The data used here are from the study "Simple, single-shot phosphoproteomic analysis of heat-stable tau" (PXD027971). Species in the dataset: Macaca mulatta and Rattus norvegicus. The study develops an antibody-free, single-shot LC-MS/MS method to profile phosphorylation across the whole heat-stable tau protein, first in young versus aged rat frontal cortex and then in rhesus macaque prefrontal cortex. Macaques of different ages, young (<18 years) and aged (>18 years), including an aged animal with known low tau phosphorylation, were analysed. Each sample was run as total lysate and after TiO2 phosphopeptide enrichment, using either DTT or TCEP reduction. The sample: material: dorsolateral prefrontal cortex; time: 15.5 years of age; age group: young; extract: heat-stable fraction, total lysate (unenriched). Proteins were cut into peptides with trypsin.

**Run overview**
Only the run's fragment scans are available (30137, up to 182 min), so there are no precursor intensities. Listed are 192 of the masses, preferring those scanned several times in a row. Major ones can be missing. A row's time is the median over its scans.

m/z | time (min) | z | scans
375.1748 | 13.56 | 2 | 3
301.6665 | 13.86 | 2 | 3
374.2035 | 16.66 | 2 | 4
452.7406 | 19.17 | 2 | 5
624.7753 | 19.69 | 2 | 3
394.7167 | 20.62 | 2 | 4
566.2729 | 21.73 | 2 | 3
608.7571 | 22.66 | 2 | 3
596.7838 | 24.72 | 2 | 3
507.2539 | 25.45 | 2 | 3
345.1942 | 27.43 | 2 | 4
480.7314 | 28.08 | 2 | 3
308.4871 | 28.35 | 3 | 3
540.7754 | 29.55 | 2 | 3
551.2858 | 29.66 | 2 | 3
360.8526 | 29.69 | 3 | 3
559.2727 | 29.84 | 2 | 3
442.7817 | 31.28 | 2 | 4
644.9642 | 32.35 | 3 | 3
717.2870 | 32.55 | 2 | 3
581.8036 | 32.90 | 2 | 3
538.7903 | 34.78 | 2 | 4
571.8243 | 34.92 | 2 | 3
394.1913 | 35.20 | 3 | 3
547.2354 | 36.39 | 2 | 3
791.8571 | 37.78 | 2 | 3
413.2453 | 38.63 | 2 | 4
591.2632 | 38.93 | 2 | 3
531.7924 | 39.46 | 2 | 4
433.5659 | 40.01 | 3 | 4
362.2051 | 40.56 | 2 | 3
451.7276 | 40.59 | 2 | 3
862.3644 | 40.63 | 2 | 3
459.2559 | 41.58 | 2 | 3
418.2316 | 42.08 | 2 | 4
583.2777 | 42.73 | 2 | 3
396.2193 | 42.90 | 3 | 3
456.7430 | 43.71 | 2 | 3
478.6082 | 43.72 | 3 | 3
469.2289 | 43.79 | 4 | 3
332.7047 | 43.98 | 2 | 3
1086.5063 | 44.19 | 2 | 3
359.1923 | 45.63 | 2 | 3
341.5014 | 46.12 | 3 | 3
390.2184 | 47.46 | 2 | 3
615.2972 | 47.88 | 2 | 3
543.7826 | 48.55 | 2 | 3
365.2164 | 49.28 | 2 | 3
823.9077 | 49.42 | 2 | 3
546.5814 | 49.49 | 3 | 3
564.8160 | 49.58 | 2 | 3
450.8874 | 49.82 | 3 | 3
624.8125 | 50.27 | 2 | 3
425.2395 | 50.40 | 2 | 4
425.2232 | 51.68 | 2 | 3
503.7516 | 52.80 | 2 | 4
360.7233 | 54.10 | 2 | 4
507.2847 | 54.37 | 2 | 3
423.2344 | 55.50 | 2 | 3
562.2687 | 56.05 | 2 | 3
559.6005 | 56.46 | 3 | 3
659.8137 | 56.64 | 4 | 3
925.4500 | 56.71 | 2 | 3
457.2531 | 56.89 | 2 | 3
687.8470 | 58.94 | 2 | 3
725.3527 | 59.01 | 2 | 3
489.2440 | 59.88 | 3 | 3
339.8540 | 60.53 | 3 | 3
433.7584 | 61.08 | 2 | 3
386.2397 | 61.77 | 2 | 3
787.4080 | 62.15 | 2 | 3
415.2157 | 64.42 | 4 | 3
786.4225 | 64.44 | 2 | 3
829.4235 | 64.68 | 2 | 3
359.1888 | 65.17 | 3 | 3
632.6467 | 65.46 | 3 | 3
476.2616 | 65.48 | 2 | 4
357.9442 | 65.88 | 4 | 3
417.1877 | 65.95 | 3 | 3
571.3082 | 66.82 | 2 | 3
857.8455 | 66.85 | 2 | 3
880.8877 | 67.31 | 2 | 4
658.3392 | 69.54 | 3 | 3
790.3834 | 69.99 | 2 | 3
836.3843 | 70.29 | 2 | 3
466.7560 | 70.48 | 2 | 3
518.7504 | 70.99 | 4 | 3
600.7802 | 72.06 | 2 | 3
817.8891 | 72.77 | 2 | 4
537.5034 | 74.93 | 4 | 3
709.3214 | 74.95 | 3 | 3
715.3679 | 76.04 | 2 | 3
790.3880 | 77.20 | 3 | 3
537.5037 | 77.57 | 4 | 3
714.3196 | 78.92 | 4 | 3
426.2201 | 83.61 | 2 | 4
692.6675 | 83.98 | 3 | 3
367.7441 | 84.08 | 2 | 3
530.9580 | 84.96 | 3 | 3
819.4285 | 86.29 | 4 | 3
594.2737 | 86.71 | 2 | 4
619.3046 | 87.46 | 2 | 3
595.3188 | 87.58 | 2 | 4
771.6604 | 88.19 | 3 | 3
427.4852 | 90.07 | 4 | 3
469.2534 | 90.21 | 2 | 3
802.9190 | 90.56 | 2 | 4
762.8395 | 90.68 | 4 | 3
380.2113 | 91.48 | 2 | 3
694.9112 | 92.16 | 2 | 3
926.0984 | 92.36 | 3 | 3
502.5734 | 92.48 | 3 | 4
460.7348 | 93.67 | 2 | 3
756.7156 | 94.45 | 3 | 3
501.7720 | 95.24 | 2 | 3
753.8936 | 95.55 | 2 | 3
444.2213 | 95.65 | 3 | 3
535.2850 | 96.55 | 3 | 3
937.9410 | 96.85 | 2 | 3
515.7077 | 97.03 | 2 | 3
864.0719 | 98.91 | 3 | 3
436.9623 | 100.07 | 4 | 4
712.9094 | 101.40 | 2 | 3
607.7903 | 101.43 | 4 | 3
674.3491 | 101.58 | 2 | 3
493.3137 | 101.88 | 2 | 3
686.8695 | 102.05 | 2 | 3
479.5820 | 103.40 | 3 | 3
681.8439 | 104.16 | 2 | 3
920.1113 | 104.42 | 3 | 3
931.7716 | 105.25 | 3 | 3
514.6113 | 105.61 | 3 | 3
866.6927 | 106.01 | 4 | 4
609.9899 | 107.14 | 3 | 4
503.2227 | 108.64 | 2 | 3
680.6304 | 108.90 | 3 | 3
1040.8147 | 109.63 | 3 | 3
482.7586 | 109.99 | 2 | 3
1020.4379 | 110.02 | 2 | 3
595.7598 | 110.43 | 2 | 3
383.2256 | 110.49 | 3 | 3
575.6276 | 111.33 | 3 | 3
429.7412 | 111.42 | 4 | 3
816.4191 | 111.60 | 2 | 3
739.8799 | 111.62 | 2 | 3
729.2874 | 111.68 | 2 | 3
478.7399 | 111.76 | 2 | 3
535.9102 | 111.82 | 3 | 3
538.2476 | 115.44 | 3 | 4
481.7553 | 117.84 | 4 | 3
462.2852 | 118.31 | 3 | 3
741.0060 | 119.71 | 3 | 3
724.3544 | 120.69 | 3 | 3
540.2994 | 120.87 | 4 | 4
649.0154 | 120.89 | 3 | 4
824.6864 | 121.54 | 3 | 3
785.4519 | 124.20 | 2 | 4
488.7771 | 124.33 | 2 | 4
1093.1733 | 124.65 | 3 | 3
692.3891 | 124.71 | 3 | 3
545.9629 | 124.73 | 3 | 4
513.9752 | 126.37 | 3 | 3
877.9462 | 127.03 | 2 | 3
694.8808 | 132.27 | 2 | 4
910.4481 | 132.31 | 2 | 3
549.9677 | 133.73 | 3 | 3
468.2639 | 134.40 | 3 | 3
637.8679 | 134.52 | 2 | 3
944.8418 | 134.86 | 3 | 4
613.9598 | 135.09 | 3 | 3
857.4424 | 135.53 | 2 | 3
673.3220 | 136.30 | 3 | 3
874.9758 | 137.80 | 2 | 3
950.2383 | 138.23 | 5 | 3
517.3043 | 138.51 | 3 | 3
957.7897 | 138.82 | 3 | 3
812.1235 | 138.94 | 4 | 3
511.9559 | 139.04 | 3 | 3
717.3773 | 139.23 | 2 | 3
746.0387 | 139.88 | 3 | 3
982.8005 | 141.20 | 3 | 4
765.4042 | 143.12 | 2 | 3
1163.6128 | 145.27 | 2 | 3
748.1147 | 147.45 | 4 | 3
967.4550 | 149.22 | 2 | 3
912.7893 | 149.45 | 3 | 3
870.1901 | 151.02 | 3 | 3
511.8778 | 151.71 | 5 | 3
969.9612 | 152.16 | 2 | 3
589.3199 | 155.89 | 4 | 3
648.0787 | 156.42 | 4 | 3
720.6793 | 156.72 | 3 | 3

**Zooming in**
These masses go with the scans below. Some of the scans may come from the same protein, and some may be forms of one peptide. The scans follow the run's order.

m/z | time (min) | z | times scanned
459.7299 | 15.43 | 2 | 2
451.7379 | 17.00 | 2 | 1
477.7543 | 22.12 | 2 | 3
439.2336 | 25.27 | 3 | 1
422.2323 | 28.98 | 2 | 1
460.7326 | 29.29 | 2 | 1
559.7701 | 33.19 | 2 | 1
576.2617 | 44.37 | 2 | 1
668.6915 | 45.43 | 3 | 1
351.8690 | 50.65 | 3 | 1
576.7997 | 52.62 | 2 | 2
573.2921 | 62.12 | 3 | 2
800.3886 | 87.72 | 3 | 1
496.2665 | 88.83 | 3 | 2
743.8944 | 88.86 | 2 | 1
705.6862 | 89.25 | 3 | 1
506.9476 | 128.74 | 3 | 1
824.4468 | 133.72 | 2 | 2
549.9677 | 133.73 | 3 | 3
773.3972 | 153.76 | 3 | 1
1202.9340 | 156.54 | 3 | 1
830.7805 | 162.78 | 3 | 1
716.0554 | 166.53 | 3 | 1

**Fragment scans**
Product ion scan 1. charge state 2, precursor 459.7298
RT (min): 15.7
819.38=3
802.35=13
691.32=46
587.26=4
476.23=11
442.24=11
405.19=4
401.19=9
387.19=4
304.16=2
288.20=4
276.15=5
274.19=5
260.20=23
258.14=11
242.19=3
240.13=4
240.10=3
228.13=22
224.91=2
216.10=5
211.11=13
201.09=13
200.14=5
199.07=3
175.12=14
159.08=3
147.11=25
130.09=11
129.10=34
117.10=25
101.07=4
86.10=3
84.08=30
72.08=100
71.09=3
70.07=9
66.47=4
Best match: VQSQAEEK - near certain
Source protein: Protein piccolo (PCLO, F7HKA9)
Peak annotations:
m/z 72.08: immonium V
m/z 84.08: immonium K-NH3
m/z 101.07: immonium Q
m/z 129.10: y1-H2O+
m/z 130.09: y1-NH3+
m/z 147.11: y1+
m/z 200.14: a2+
m/z 201.09: int(AE)
m/z 211.11: b2-NH3+
m/z 216.10: int(QS)
m/z 228.13: b2+
m/z 258.14: y2-H2O+
m/z 276.15: y2+
m/z 387.19: y3-H2O+
m/z 401.19: y7-H2O++
m/z 405.19: y3+
m/z 476.23: y4+
m/z 587.26: y5-NH3+
m/z 691.32: y6+
m/z 802.35: y7-NH3+
m/z 819.38: y7+

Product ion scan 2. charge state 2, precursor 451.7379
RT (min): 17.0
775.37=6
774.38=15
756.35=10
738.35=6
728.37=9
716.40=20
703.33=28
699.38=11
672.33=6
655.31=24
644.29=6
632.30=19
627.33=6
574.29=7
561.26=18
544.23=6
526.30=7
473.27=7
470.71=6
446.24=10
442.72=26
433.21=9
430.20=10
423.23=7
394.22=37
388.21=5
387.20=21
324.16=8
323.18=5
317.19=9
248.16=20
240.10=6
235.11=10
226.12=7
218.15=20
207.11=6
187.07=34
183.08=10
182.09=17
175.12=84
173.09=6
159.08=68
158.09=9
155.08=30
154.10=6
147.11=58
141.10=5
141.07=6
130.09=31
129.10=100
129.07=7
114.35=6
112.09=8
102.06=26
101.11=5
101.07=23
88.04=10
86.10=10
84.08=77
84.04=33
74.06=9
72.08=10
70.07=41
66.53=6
Best match: DASRPQTK - very likely
Source protein: Protein piccolo (PCLO, F7HKA9)
Peak annotations:
m/z 70.07: immonium P
m/z 74.06: immonium T
m/z 84.04: immonium Q-NH3
m/z 84.08: immonium K-NH3
m/z 88.04: a1+
m/z 101.07: immonium Q
m/z 101.11: immonium K
m/z 112.09: immonium R-NH3
m/z 129.10: y1-H2O+
m/z 130.09: y1-NH3+
m/z 147.11: y1+
m/z 159.08: a2+
m/z 187.07: b2+
m/z 248.16: y2+
m/z 394.22: y7++
m/z 430.20: b4+
m/z 473.27: y4+
m/z 655.31: b6+
m/z 699.38: y6-NH3+
m/z 716.40: y6+
m/z 738.35: b7-H2O+
m/z 756.35: b7+

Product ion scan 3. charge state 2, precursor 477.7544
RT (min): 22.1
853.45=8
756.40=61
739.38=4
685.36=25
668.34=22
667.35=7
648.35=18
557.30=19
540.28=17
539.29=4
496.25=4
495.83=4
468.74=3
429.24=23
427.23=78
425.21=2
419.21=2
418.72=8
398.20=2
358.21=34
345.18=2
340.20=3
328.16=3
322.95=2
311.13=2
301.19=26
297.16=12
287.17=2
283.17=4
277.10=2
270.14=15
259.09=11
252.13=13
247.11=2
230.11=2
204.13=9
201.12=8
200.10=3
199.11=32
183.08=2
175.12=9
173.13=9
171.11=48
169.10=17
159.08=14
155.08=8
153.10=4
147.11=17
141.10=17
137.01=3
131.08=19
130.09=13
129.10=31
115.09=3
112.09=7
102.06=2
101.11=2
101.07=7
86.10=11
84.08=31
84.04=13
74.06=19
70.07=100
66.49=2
Best match: TPAQQAGPGK - near certain
Source protein: Protein piccolo (PCLO, F7HKA9)
Peak annotations:
m/z 70.07: immonium P
m/z 74.06: a1+
m/z 84.04: immonium Q-NH3
m/z 84.08: immonium K-NH3
m/z 101.07: immonium Q
m/z 101.11: immonium K
m/z 129.10: y1-H2O+
m/z 130.09: y1-NH3+
m/z 141.10: int(PA-CO)
m/z 147.11: y1+
m/z 155.08: int(GP)
m/z 169.10: int(PA)
m/z 171.11: a2+
m/z 199.11: b2+
m/z 200.10: int(AQ)
m/z 204.13: y2+
m/z 252.13: b3-H2O+
m/z 270.14: b3+
m/z 283.17: y3-H2O+
m/z 297.16: int(PAQ)
m/z 301.19: y3+
m/z 328.16: int(AQQ)
m/z 340.20: y4-H2O+
m/z 358.21: y4+
m/z 398.20: b4+
m/z 418.72: y9-NH3++
m/z 425.21: int(PAQQ)
m/z 427.23: y9++
m/z 429.24: y5+
m/z 468.74: parent-H2O++
m/z 496.25: int(PAQQA)
m/z 540.28: y6-NH3+
m/z 557.30: y6+
m/z 668.34: y7-NH3+
m/z 685.36: y7+
m/z 739.38: y8-NH3+
m/z 756.40: y8+
m/z 853.45: y9+

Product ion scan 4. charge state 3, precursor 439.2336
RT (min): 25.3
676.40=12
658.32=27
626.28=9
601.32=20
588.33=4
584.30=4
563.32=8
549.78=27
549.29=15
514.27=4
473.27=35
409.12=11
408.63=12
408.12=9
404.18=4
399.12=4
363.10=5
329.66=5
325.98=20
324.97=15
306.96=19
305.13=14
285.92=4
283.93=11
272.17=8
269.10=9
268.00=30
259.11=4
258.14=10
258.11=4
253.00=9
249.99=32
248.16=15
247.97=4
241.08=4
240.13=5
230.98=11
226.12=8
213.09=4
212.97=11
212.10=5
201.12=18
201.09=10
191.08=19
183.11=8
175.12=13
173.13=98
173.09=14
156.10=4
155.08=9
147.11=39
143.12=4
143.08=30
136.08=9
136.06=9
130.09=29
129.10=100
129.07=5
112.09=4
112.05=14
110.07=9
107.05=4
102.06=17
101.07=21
Best match: TVQEEKQPQTK - near certain
Source protein: Protein piccolo (PCLO, F7HKA9)
Peak annotations:
m/z 101.07: immonium Q
m/z 102.06: immonium E
m/z 129.10: y1-H2O+
m/z 130.09: y1-NH3+
m/z 147.11: y1+
m/z 173.13: a2+
m/z 183.11: b2-H2O+
m/z 201.12: b2+
m/z 248.16: y2+
m/z 473.27: y4+
m/z 549.78: y9-NH3++
m/z 584.30: y5-NH3+

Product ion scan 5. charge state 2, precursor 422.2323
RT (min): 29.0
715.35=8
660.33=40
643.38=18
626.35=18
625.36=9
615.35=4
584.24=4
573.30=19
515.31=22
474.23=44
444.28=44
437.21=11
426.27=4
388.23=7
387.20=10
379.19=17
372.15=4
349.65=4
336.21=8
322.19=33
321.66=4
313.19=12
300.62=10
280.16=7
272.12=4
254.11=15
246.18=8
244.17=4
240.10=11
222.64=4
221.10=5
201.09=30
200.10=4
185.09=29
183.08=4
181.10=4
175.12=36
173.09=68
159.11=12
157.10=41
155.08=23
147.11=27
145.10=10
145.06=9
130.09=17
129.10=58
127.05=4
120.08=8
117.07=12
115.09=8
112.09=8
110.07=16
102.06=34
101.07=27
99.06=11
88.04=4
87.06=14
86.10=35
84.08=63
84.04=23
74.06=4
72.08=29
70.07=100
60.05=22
Best match: AEQAPTVK - near certain
Source protein: Protein piccolo (PCLO, F7HKA9)
Peak annotations:
m/z 70.07: immonium P
m/z 72.08: immonium V
m/z 74.06: immonium T
m/z 84.04: immonium E-H2O
m/z 84.08: immonium K-NH3
m/z 101.07: immonium Q
m/z 102.06: immonium E
m/z 129.10: y1-H2O+
m/z 130.09: y1-NH3+
m/z 147.11: y1+
m/z 173.09: a2+
m/z 183.08: b2-H2O+
m/z 201.09: b2+
m/z 222.64: y4++
m/z 246.18: y2+
m/z 313.19: y6-H2O++
m/z 322.19: y6++
m/z 426.27: y4-H2O+
m/z 444.28: y4+
m/z 515.31: y5+
m/z 625.36: y6-H2O+
m/z 626.35: y6-NH3+
m/z 643.38: y6+
Likely interfering peptide: SPSVSPDR, 2+, precursor 422.71. Ions: y1+ 175.12, b2+ 185.09, b3+ 272.12, y3+ 387.20, y4+ 474.23, y5+ 573.30, y6+ 660.33

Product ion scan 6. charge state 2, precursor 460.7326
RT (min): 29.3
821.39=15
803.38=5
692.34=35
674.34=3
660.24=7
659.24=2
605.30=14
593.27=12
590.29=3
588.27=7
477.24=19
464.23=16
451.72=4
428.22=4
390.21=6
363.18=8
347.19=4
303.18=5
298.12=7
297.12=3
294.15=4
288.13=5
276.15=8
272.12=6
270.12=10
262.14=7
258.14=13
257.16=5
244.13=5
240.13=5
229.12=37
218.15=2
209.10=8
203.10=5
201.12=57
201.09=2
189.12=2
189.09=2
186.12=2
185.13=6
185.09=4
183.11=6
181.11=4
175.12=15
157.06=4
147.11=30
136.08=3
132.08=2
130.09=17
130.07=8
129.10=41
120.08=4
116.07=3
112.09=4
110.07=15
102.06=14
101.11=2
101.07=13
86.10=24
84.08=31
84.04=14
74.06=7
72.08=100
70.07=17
Best match: VEVETTDK - near certain
Source protein: Protein piccolo (PCLO, F7HKA9)
Peak annotations:
m/z 72.08: immonium V
m/z 74.06: immonium T
m/z 84.04: immonium E-H2O
m/z 84.08: immonium K-NH3
m/z 101.11: immonium K
m/z 102.06: immonium E
m/z 129.10: y1-H2O+
m/z 130.09: y1-NH3+
m/z 147.11: y1+
m/z 185.09: int(TT-H2O)
m/z 201.12: a2+
m/z 203.10: int(TT)
m/z 229.12: b2+
m/z 244.13: y2-H2O+
m/z 262.14: y2+
m/z 363.18: y3+
m/z 464.23: y4+
m/z 593.27: y5+
m/z 674.34: y6-H2O+
m/z 692.34: y6+
m/z 803.38: y7-H2O+
m/z 821.39: y7+

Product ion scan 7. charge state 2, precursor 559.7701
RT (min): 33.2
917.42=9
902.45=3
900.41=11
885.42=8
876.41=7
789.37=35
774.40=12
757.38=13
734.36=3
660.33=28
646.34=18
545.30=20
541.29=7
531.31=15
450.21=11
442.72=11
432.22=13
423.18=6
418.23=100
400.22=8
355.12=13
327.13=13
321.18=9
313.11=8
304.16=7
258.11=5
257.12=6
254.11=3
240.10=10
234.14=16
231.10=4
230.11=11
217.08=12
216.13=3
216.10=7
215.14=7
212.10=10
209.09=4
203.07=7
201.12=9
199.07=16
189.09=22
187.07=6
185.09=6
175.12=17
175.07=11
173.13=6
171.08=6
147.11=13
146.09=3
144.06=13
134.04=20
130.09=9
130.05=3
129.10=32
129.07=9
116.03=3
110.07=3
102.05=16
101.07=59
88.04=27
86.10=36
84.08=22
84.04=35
Best match: DTQQDIPSSK - near certain
Source protein: Protein piccolo (PCLO, F7HKA9)
Peak annotations:
m/z 84.04: immonium Q-NH3
m/z 84.08: immonium K-NH3
m/z 86.10: immonium L/I
m/z 88.04: a1+
m/z 101.07: immonium Q
m/z 129.10: y1-H2O+
m/z 130.09: y1-NH3+
m/z 147.11: y1+
m/z 175.07: int(SS)
m/z 185.09: int(PS)
m/z 189.09: a2+
m/z 199.07: b2-H2O+
m/z 212.10: int(TQ-H2O)
m/z 216.13: y2-H2O+
m/z 217.08: b2+
m/z 230.11: int(TQ)
m/z 234.14: y2+
m/z 257.12: int(QQ)
m/z 321.18: y3+
m/z 327.13: b3-H2O+
m/z 400.22: y4-H2O+
m/z 418.23: y4+
m/z 442.72: y8-H2O++
m/z 531.31: y5+
m/z 646.34: y6+
m/z 757.38: y7-NH3+
m/z 774.40: y7+
m/z 885.42: y8-NH3+
m/z 902.45: y8+
Likely interfering peptide: DSQEDLQER, 2+, precursor 560.25. Ions: y1+ 175.12, b2+ 203.07, y2+ 304.16, y3+ 432.22, y4+ 545.30, y5+ 660.33, y6+ 789.37

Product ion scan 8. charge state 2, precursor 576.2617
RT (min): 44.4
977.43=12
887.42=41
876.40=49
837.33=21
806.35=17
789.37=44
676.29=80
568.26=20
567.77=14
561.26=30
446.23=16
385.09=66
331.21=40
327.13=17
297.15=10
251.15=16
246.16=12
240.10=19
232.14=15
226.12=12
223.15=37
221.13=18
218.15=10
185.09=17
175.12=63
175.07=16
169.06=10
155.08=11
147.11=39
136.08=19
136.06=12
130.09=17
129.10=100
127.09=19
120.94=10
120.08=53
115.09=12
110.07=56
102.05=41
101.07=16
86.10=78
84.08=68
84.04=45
Best match: SSTSIDDDVGR - near certain
Source protein: Protein piccolo (PCLO, F7HKA9)
Peak annotations:
m/z 86.10: immonium L/I
m/z 175.07: b2+
m/z 175.12: y1+
m/z 232.14: y2+
m/z 331.21: y3+
m/z 446.23: y4+
m/z 561.26: y5+
m/z 676.29: y6+
m/z 789.37: y7+
m/z 876.40: y8+

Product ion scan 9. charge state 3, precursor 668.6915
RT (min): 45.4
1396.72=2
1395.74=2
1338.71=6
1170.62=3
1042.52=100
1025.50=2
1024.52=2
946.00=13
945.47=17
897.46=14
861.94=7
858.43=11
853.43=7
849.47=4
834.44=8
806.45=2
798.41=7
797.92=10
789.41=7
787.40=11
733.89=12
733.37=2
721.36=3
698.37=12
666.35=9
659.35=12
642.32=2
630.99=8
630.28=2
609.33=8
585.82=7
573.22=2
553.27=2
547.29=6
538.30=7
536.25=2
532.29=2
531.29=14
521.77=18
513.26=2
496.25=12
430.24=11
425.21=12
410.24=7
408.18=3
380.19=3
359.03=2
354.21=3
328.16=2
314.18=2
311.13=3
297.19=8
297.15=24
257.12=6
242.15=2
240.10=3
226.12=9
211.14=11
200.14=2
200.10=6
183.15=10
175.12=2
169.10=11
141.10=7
Best match: IPAQQAGPAKPSAQQTGPTR - near certain
Source protein: Protein piccolo (PCLO, F7HKA9)
Peak annotations:
m/z 141.10: int(PA-CO)
m/z 169.10: int(PA)
m/z 175.12: y1+
m/z 183.15: a2+
m/z 200.10: int(AQ)
m/z 200.14: int(AK)
m/z 211.14: b2+
m/z 226.12: int(AGP)
m/z 257.12: int(QQ)
m/z 297.15: int(PAQ)
m/z 297.19: int(PAK)
m/z 328.16: int(AQQ)
m/z 354.21: int(GPAK)
m/z 410.24: b4+
m/z 430.24: y4+
m/z 496.25: int(PAQQA)
m/z 513.26: y10-NH3++
m/z 521.77: y10++
m/z 531.29: y5+
m/z 538.30: b5+
m/z 553.27: int(PAQQAG)
m/z 585.82: y11++
m/z 609.33: b6+
m/z 630.99: y19+++
m/z 642.32: y6-NH3+
m/z 659.35: y6+
m/z 666.35: b7+
m/z 698.37: y14++
m/z 733.89: y15++
m/z 787.40: y7+
m/z 789.41: y16-NH3++
m/z 797.92: y16++
m/z 806.45: a9+
m/z 834.44: b9+
m/z 853.43: y17-NH3++
m/z 858.43: y8+
m/z 861.94: y17++
m/z 897.46: y18++
m/z 945.47: y9+
m/z 946.00: y19++
m/z 1024.52: y10-H2O+
m/z 1025.50: y10-NH3+
m/z 1042.52: y10+
m/z 1170.62: y11+
m/z 1338.71: y13+
m/z 1395.74: y14+

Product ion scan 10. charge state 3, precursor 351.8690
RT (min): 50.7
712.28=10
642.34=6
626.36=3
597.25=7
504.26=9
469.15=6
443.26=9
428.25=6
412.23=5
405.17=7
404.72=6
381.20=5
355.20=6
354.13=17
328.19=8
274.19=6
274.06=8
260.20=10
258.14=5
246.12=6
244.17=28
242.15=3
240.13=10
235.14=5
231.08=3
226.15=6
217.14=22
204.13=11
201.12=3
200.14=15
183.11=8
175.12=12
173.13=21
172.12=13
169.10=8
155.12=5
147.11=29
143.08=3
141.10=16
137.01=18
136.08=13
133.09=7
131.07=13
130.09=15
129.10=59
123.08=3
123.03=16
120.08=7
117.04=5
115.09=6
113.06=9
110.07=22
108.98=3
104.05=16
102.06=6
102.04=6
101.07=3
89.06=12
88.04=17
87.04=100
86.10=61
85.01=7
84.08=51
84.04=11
Best match: APAAEKLEPK - very likely
Source protein: Protein piccolo (PCLO, F7HKA9)
Peak annotations:
m/z 84.04: immonium E-H2O
m/z 84.08: immonium K-NH3
m/z 86.10: immonium L/I
m/z 102.06: immonium E
m/z 129.10: y1-H2O+
m/z 130.09: y1-NH3+
m/z 141.10: a2+
m/z 147.11: y1+
m/z 169.10: b2+
m/z 226.15: y2-H2O+
m/z 240.13: b3+
m/z 244.17: y2+
m/z 328.19: y9+++
m/z 355.20: y3-H2O+
m/z 443.26: y8++

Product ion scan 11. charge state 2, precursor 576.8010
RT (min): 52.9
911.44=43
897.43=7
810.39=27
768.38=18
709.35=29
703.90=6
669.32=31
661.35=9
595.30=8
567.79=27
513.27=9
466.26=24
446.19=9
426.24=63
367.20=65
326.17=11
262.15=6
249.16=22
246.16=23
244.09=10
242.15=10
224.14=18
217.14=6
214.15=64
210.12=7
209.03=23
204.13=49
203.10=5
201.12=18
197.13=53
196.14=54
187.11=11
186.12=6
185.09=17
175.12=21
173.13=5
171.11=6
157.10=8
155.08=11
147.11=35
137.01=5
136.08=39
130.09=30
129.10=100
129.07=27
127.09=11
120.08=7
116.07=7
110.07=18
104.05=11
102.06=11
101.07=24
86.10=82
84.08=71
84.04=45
Best match: QITTNEVYGK - near certain
Source protein: Protein piccolo (PCLO, F7HKA9)
Peak annotations:
m/z 84.04: immonium E-H2O
m/z 84.08: immonium K-NH3
m/z 86.10: immonium L/I
m/z 101.07: a1+
m/z 102.06: immonium E
m/z 129.10: y1-H2O+
m/z 130.09: y1-NH3+
m/z 136.08: immonium Y
m/z 147.11: y1+
m/z 185.09: int(TT-H2O)
m/z 186.12: y2-H2O+
m/z 187.11: y2-NH3+
m/z 203.10: int(TT)
m/z 204.13: y2+
m/z 214.15: a2+
m/z 224.14: b2-H2O+
m/z 242.15: b2+
m/z 244.09: int(NE)
m/z 326.17: b3-NH3+
m/z 367.20: y3+
m/z 446.19: int(TTNE)
m/z 466.26: y4+
m/z 567.79: parent-H2O++
m/z 595.30: y5+
m/z 669.32: b6-H2O+
m/z 709.35: y6+
m/z 768.38: b7-H2O+
m/z 810.39: y7+
m/z 911.44: y8+

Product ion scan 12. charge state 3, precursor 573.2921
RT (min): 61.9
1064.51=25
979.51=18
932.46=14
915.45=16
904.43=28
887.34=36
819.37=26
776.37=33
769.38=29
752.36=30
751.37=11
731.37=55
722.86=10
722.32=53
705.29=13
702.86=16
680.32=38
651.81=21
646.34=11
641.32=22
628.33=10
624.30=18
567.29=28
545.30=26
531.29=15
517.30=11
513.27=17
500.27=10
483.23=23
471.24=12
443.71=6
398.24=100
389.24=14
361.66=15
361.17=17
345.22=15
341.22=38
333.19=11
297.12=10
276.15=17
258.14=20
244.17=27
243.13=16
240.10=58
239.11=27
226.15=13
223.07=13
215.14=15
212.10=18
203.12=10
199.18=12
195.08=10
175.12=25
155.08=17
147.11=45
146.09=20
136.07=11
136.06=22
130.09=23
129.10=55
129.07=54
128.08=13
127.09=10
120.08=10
Best match: QQGPGRDPLQQDGPPK - near certain
Source protein: Protein piccolo (PCLO, F7HKA9)
Peak annotations:
m/z 127.09: int(GP-CO)
m/z 129.10: y1-H2O+
m/z 130.09: y1-NH3+
m/z 147.11: y1+
m/z 155.08: int(GP)
m/z 212.10: int(GPG)
m/z 226.15: y2-H2O+
m/z 239.11: b2-H2O+
m/z 240.10: b2-NH3+
m/z 244.17: y2+
m/z 297.12: b3-NH3+
m/z 341.22: y3+
m/z 361.17: b7-H2O++
m/z 361.66: b7-NH3++
m/z 398.24: y4+
m/z 513.27: y5+
m/z 567.29: parent-H2O+++
m/z 624.30: y6-NH3+
m/z 641.32: y6+
m/z 651.81: b12-H2O++
m/z 680.32: b13-H2O++
m/z 702.86: y13++
m/z 722.32: b7-NH3+
m/z 722.86: y14-NH3++
m/z 731.37: y14++
m/z 751.37: y7-H2O+
m/z 752.36: y7-NH3+
m/z 769.38: y7+
m/z 819.37: b8-NH3+
m/z 932.46: b9-NH3+
m/z 979.51: y9+

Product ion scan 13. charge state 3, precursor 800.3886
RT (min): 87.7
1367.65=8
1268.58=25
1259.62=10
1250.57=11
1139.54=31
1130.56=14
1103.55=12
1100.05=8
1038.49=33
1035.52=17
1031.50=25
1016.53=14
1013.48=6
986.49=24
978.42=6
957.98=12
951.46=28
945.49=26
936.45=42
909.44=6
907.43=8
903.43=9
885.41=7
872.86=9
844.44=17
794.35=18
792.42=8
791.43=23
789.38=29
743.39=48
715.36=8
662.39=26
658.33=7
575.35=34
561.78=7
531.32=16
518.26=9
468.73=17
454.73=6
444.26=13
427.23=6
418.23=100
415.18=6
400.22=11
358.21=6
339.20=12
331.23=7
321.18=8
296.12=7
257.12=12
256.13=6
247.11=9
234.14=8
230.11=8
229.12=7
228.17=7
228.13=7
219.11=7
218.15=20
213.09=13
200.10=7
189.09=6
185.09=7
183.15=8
Best match: M[Oxidation]VKPTTDFVSSSSATTPDIPSSK - very likely; else VKATGEESTQVETSC[Carbamidomethyl]ESPFLAK via the M+1 peak - long shot
Different peptides fit this precursor.
Source protein: Protein piccolo (PCLO, F7HKA9)
Peak annotations (top candidate):
m/z 185.09: int(PS)
m/z 213.09: int(PD)
m/z 219.11: a2+
m/z 228.17: int(VK)
m/z 229.12: int(DI)
m/z 234.14: y2+
m/z 247.11: b2+
m/z 321.18: y3+
m/z 400.22: y4-H2O+
m/z 415.18: int(PTTD)
m/z 418.23: y4+
m/z 468.73: b8++
m/z 518.26: b9++
m/z 531.32: y5+
m/z 561.78: b10++
m/z 743.39: y7+
m/z 789.38: b7+
m/z 844.44: y8+
m/z 936.45: b8+
m/z 945.49: y9+
m/z 1016.53: y10+
m/z 1031.50: b20-NH3++
m/z 1035.52: b9+
m/z 1103.55: y11+
m/z 1259.62: y13-H2O+

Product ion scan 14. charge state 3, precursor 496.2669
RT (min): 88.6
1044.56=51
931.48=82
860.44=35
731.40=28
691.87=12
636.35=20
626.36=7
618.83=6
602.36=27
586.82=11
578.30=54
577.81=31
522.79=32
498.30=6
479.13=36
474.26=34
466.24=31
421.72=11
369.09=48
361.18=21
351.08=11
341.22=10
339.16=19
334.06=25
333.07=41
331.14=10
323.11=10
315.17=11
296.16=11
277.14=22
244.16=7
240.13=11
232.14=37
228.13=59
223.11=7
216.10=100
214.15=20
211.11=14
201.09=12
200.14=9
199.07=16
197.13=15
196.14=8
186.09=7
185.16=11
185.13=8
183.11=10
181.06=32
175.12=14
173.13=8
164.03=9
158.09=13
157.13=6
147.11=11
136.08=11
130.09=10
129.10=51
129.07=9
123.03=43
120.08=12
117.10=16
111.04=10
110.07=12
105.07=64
Best match: SQVQIAEEKLEGR - near certain
Source protein: Protein piccolo (PCLO, F7HKA9)
Peak annotations:
m/z 157.13: int(IA-CO)
m/z 158.09: y1-NH3+
m/z 175.12: y1+
m/z 185.13: int(IA)
m/z 199.07: b2-NH3+
m/z 200.14: int(QV-CO)
m/z 201.09: int(AE)
m/z 216.10: b2+
m/z 228.13: int(QV)
m/z 232.14: y2+
m/z 315.17: b3+
m/z 341.22: int(VQI)
m/z 361.18: y3+
m/z 421.72: y7-H2O++
m/z 466.24: y8++
m/z 474.26: y4+
m/z 522.79: y9++
m/z 577.81: y10-H2O++
m/z 578.30: y10-NH3++
m/z 586.82: y10++
m/z 602.36: y5+
m/z 636.35: y11++
m/z 691.87: y12-NH3++
m/z 731.40: y6+
m/z 860.44: y7+
m/z 931.48: y8+
m/z 1044.56: y9+

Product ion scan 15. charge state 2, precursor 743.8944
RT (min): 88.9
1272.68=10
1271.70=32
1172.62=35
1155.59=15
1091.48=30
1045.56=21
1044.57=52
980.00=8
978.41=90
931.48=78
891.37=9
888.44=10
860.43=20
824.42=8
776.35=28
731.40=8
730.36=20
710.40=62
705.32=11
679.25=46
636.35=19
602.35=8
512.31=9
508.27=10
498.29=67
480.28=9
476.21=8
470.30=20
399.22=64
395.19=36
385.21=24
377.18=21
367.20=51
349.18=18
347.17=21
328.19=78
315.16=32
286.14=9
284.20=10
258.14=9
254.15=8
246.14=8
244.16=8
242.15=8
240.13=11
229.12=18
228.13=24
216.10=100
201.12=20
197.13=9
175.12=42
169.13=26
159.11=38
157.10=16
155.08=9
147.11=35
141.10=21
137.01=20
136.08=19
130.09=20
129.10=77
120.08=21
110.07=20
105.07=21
The same neutral mass as scan 14, at another charge and at about the same time. Recurring here: that scan's b3+, y1+, y5+, y6+, y7+, y8+, y9+ and y11++.
Best match: SQVQIAEEKLEGR - near certain
Source protein: Protein piccolo (PCLO, F7HKA9)
Peak annotations:
m/z 175.12: y1+
m/z 216.10: b2+
m/z 315.16: b3+
m/z 602.35: y5+
m/z 636.35: y11++
m/z 731.40: y6+
m/z 860.43: y7+
m/z 931.48: y8+
m/z 1044.57: y9+
m/z 1155.59: y10-NH3+
m/z 1172.62: y10+
m/z 1271.70: y11+

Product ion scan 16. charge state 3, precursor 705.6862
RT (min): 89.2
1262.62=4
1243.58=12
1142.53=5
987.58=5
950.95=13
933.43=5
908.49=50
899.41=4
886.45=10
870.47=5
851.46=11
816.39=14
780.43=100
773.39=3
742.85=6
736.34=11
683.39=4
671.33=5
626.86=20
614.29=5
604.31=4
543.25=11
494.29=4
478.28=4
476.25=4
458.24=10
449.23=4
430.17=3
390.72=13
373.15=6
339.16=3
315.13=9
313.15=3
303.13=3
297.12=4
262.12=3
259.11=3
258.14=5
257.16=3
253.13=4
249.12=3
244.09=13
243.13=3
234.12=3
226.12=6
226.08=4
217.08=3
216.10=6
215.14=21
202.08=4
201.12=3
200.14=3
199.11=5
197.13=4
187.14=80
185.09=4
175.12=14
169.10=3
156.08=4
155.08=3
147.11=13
Best match: TIELNSTITDKYSAESSQK - very likely
Source protein: Protein piccolo (PCLO, F7HKA9)
Peak annotations:
m/z 147.11: y1+
m/z 187.14: a2+
m/z 197.13: b2-H2O+
m/z 215.14: b2+
m/z 257.16: y2-H2O+
m/z 258.14: y2-NH3+
m/z 303.13: int(NST)
m/z 449.23: y4+
m/z 736.34: y7+
m/z 886.45: y16++
m/z 899.41: y8+
m/z 950.95: y17++
m/z 1142.53: y10+
m/z 1243.58: y11+

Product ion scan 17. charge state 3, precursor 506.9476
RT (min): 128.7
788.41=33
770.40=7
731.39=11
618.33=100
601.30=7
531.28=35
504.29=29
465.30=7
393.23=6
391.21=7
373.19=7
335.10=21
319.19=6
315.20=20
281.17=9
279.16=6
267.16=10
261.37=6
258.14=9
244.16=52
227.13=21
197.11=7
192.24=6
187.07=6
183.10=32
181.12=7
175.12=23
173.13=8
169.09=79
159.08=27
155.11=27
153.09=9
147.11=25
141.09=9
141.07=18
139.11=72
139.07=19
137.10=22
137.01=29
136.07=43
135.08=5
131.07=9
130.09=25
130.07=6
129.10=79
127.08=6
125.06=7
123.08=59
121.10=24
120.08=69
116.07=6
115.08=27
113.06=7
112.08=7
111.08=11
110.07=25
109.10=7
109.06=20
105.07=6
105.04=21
Best match: RFSLNLGSITDAPK - near certain
Source protein: Protein piccolo (PCLO, F7HKA9)
Peak annotations:
m/z 120.08: immonium F
m/z 129.10: y1-H2O+
m/z 130.09: y1-NH3+
m/z 147.11: y1+
m/z 244.16: y2+
m/z 258.14: int(LGS)
m/z 315.20: y3+
m/z 391.21: b3+
m/z 504.29: b4+
m/z 531.28: y5+
m/z 618.33: b5+
m/z 731.39: y7+
m/z 770.40: y8-H2O+
m/z 788.41: y8+

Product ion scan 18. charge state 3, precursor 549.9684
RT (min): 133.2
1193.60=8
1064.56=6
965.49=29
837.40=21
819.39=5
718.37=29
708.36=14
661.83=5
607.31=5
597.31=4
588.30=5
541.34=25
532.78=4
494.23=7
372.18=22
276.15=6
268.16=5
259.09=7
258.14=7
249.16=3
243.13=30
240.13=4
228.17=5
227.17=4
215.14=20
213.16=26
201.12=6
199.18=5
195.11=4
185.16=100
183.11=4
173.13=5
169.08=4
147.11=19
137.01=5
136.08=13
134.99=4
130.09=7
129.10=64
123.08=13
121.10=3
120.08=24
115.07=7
Best match: VILEEVKETLSMEK - near certain
Source protein: Protein piccolo (PCLO, F7HKA9)
Peak annotations:
m/z 129.10: y1-H2O+
m/z 130.09: y1-NH3+
m/z 147.11: y1+
m/z 173.13: int(LS-CO)
m/z 183.11: int(LS-H2O)
m/z 185.16: a2+
m/z 199.18: int(IL-CO)
m/z 201.12: int(LS)
m/z 213.16: b2+
m/z 215.14: int(TL)
m/z 227.17: int(IL)
m/z 228.17: int(VK)
m/z 243.13: int(LE)
m/z 258.14: y2-H2O+
m/z 259.09: int(EE)
m/z 276.15: y2+
m/z 372.18: int(LEE)
m/z 494.23: y4+
m/z 532.78: y9++
m/z 588.30: y10-H2O++
m/z 597.31: y10++
m/z 607.31: y5+
m/z 661.83: y11++
m/z 708.36: y6+
m/z 718.37: y12++
m/z 819.39: y7-H2O+
m/z 837.40: y7+
m/z 965.49: y8+
m/z 1064.56: y9+
m/z 1193.60: y10+

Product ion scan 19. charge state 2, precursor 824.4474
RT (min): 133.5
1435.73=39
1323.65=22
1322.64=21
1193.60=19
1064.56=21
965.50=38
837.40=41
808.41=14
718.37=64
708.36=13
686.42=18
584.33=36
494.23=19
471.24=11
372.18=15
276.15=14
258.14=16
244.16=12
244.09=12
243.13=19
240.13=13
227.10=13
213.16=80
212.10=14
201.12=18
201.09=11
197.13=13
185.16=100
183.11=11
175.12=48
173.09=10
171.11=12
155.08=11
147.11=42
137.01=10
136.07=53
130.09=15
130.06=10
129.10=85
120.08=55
Same neutral mass as scan 18, in a different charge state and at about the same time. Shared peaks include scan 18's y2+, y4+, y6+, y7+, y8+, y9+, y10+ and y12++.
Best match: VILEEVKETLSMEK - near certain
Source protein: Protein piccolo (PCLO, F7HKA9)
Peak annotations:
m/z 129.10: y1-H2O+
m/z 130.09: y1-NH3+
m/z 147.11: y1+
m/z 183.11: int(LS-H2O)
m/z 185.16: a2+
m/z 201.12: int(LS)
m/z 213.16: b2+
m/z 243.13: int(LE)
m/z 258.14: y2-H2O+
m/z 276.15: y2+
m/z 372.18: int(LEE)
m/z 471.24: int(LEEV)
m/z 494.23: y4+
m/z 584.33: b5+
m/z 708.36: y6+
m/z 718.37: y12++
m/z 837.40: y7+
m/z 965.50: y8+
m/z 1064.56: y9+
m/z 1193.60: y10+
m/z 1322.64: y11+
m/z 1323.65: y11+ isotope
m/z 1435.73: y12+

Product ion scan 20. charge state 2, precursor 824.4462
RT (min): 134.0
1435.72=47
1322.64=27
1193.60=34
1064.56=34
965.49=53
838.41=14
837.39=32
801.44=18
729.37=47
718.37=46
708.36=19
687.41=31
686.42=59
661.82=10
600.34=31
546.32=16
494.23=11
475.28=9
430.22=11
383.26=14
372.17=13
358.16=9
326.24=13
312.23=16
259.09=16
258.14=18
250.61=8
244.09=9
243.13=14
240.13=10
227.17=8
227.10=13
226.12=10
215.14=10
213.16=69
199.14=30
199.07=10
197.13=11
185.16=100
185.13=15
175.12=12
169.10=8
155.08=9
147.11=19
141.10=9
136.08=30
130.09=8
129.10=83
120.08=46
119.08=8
Same precursor as scan 19. Recurring here: that scan's y6+, y7+, y8+, y9+, y10+, y11+, y12+ and y12++.
Best match: VILEEVKETLSMEK - near certain
Source protein: Protein piccolo (PCLO, F7HKA9)
Peak annotations:
m/z 129.10: y1-H2O+
m/z 130.09: y1-NH3+
m/z 147.11: y1+
m/z 185.16: a2+
m/z 197.13: int(TL-H2O)
m/z 213.16: b2+
m/z 215.14: int(TL)
m/z 227.17: int(IL)
m/z 243.13: int(LE)
m/z 258.14: y2-H2O+
m/z 259.09: int(EE)
m/z 326.24: b3+
m/z 372.17: int(LEE)
m/z 494.23: y4+
m/z 661.82: y11++
m/z 708.36: y6+
m/z 718.37: y12++
m/z 837.39: y7+
m/z 965.49: y8+
m/z 1064.56: y9+
m/z 1193.60: y10+
m/z 1322.64: y11+
m/z 1435.72: y12+

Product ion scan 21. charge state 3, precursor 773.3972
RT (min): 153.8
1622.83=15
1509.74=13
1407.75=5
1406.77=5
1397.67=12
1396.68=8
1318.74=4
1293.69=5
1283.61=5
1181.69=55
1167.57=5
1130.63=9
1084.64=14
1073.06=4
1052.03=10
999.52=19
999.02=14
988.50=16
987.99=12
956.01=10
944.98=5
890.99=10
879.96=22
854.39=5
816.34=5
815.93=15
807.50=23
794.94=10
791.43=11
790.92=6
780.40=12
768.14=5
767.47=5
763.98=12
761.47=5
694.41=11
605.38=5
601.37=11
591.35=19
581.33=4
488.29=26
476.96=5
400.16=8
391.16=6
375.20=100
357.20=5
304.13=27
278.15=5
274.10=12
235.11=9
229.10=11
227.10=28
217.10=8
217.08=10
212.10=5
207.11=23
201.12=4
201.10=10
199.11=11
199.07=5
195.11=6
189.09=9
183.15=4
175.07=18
Best match: SSFSETVFDHPPSSVIILPMK - near certain
Source protein: Protein piccolo (PCLO, F7HKA9)
Peak annotations:
m/z 175.07: b2+
m/z 278.15: y2+
m/z 304.13: b3-H2O+
m/z 357.20: y3-H2O+
m/z 375.20: y3+
m/z 391.16: b4-H2O+
m/z 400.16: int(FDH)
m/z 488.29: y4+
m/z 591.35: y11++
m/z 601.37: y5+
m/z 790.92: y14++
m/z 890.99: y16++
m/z 999.02: y18++
m/z 999.52: y18++ isotope
m/z 1084.64: y10+
m/z 1181.69: y11+
m/z 1318.74: y12+

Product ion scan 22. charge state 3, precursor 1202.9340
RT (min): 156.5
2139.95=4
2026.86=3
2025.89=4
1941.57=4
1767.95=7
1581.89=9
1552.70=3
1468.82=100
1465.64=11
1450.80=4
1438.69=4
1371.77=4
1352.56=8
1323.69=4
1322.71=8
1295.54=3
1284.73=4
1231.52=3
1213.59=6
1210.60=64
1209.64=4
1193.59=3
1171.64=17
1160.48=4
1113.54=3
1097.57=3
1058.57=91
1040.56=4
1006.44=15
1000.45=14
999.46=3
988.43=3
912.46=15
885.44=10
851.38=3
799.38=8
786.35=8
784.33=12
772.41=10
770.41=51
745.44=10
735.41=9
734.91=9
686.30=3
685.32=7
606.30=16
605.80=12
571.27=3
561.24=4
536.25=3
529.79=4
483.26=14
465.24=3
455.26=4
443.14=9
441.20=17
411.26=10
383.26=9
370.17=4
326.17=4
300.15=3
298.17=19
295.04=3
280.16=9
Best match: SPQGLSDTGYSSDGISSSLGEIPSLIPTDEKDILK - near certain
Source protein: Protein piccolo (PCLO, F7HKA9)
Peak annotations:
m/z 280.16: int(IPS-H2O)
m/z 298.17: int(IPS)
m/z 300.15: int(LGE)
m/z 370.17: b4+
m/z 411.26: int(IPSL)
m/z 455.26: a5+
m/z 465.24: b5-H2O+
m/z 483.26: b5+
m/z 529.79: y9++
m/z 571.27: int(PTDEK)
m/z 685.32: b7+
m/z 686.30: int(PTDEKD)
m/z 734.91: y13++
m/z 735.41: y13++ isotope
m/z 745.44: y6+
m/z 786.35: b8+
m/z 988.43: b10-H2O+
m/z 1006.44: b10+
m/z 1040.56: y9-H2O+
m/z 1058.57: y9+
m/z 1171.64: y10+
m/z 1284.73: y11+
m/z 1295.54: b13+
m/z 1352.56: b14+
m/z 1371.77: y12+
m/z 1450.80: y13-H2O+
m/z 1465.64: b15+
m/z 1468.82: y13+
m/z 1552.70: b16+
m/z 1581.89: y14+
m/z 1767.95: y16+
m/z 2025.89: b21+

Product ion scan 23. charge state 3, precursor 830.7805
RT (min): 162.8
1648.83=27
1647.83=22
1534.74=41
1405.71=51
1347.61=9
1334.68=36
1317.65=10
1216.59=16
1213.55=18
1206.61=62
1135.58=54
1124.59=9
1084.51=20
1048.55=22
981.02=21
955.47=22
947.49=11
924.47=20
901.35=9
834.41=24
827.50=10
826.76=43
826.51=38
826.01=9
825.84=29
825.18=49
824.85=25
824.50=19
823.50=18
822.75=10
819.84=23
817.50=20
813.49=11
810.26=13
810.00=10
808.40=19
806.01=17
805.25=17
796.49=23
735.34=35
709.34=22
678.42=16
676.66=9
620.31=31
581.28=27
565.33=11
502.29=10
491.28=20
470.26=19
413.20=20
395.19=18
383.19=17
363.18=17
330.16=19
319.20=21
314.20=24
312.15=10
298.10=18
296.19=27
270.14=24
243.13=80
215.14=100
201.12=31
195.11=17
Best match: LESTVLSILEAQASTLVDEKSEK - near certain
Source protein: Protein piccolo (PCLO, F7HKA9)
Peak annotations:
m/z 201.12: int(TV)
m/z 215.14: a2+
m/z 243.13: b2+
m/z 296.19: int(TVL-H2O)
m/z 312.15: b3-H2O+
m/z 314.20: int(TVL)
m/z 330.16: b3+
m/z 363.18: y3+
m/z 413.20: b4-H2O+
m/z 491.28: y4+
m/z 620.31: y5+
m/z 735.34: y6+
m/z 834.41: y7+
m/z 924.47: y17++
m/z 947.49: y8+
m/z 981.02: y18++
m/z 1048.55: y9+
m/z 1124.59: y21++
m/z 1135.58: y10+
m/z 1206.61: y11+
m/z 1317.65: y12-NH3+
m/z 1334.68: y12+
m/z 1405.71: y13+
m/z 1534.74: y14+
m/z 1647.83: y15+
m/z 1648.83: y15+ isotope

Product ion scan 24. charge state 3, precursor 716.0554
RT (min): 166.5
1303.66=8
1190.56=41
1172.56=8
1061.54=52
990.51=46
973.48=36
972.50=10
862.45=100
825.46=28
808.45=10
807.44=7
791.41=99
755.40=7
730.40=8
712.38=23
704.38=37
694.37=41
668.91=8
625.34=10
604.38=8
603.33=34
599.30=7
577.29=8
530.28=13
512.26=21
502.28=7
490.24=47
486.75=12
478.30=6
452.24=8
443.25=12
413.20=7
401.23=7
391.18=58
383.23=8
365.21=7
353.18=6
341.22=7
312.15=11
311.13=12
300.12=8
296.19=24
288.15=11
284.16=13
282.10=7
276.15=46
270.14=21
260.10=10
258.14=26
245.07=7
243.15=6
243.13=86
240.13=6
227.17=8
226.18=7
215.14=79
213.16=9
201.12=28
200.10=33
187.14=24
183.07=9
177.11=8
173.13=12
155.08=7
Compared with scan 23, this peptide measures about 344.18 Da lighter. Shared peaks include scan 23's b2+. Shifted by that mass: scan 23's y7+ to 490.24 (y4+ here), y8+ to 603.33 (y5+ here), y9+ to 704.38 (y6+ here), y10+ to 791.41 (y7+ here), y11+ to 862.45 (y8+ here).
Best match: LESTVLSILEAQASTLVDEK - near certain
Source protein: Protein piccolo (PCLO, F7HKA9)
Peak annotations:
m/z 173.13: int(TV-CO)
m/z 200.10: int(AQ)
m/z 201.12: int(TV)
m/z 213.16: int(VL)
m/z 215.14: a2+
m/z 227.17: int(IL)
m/z 243.13: b2+
m/z 245.07: int(DE)
m/z 258.14: y2-H2O+
m/z 270.14: int(STV-H2O)
m/z 276.15: y2+
m/z 288.15: int(STV)
m/z 312.15: b3-H2O+
m/z 391.18: y3+
m/z 401.23: int(STVL)
m/z 413.20: b4-H2O+
m/z 443.25: int(SILE)
m/z 486.75: y9-H2O++
m/z 490.24: y4+
m/z 502.28: a5+
m/z 512.26: b5-H2O+
m/z 530.28: b5+
m/z 603.33: y5+
m/z 625.34: b6-H2O+
m/z 704.38: y6+
m/z 712.38: b7-H2O+
m/z 730.40: b7+
m/z 791.41: y7+
m/z 825.46: b8-H2O+
m/z 862.45: y8+
m/z 972.50: y9-H2O+
m/z 973.48: y9-NH3+
m/z 990.51: y9+
m/z 1061.54: y10+
m/z 1172.56: y11-H2O+
m/z 1190.56: y11+
m/z 1303.66: y12+

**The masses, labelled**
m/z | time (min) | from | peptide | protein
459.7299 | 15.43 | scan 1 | VQSQAEEK | PCLO
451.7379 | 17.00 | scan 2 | DASRPQTK | PCLO
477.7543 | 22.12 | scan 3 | TPAQQAGPGK | PCLO
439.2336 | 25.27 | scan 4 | TVQEEKQPQTK | PCLO
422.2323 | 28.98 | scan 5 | AEQAPTVK | PCLO
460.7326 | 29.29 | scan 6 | VEVETTDK | PCLO
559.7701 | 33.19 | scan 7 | DTQQDIPSSK | PCLO
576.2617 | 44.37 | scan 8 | SSTSIDDDVGR | PCLO
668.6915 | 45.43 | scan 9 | IPAQQAGPAKPSAQQTGPTR | PCLO
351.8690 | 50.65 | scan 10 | APAAEKLEPK | PCLO
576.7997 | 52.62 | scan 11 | QITTNEVYGK | PCLO
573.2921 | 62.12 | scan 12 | QQGPGRDPLQQDGPPK | PCLO
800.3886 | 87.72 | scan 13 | M[Oxidation]VKPTTDFVSSSSATTPDIPSSK | PCLO
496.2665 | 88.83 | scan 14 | SQVQIAEEKLEGR | PCLO
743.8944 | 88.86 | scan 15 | SQVQIAEEKLEGR | PCLO
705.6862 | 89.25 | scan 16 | TIELNSTITDKYSAESSQK | PCLO
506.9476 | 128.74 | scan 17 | RFSLNLGSITDAPK | PCLO
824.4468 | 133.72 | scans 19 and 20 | VILEEVKETLSMEK | PCLO
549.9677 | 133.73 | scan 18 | VILEEVKETLSMEK | PCLO
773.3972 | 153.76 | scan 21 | SSFSETVFDHPPSSVIILPMK | PCLO
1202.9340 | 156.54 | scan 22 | SPQGLSDTGYSSDGISSSLGEIPSLIPTDEKDILK | PCLO
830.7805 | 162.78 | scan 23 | LESTVLSILEAQASTLVDEKSEK | PCLO
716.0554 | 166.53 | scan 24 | LESTVLSILEAQASTLVDEK | PCLO

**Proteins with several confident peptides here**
- Scans 1, 2, 3, 4, 5, 6, 7, 8, 9, 10, 11, 12, 13, 14, 15, 16, 17, 18, 19, 20, 21, 22, 23 and 24: 21 peptides of Protein piccolo (PCLO, F7HKA9). These scans cover residues 222-237, 277-284, 439-468, 738-768, 882-895, 980-997, 1149-1162, 1245-1257, 1262-1272, 1334-1368, 1390-1412, 1460-1469, 1593-1603, 1647-1665, 2310-2330, 2713-2720 and 2734-2743 of its 5181 residues.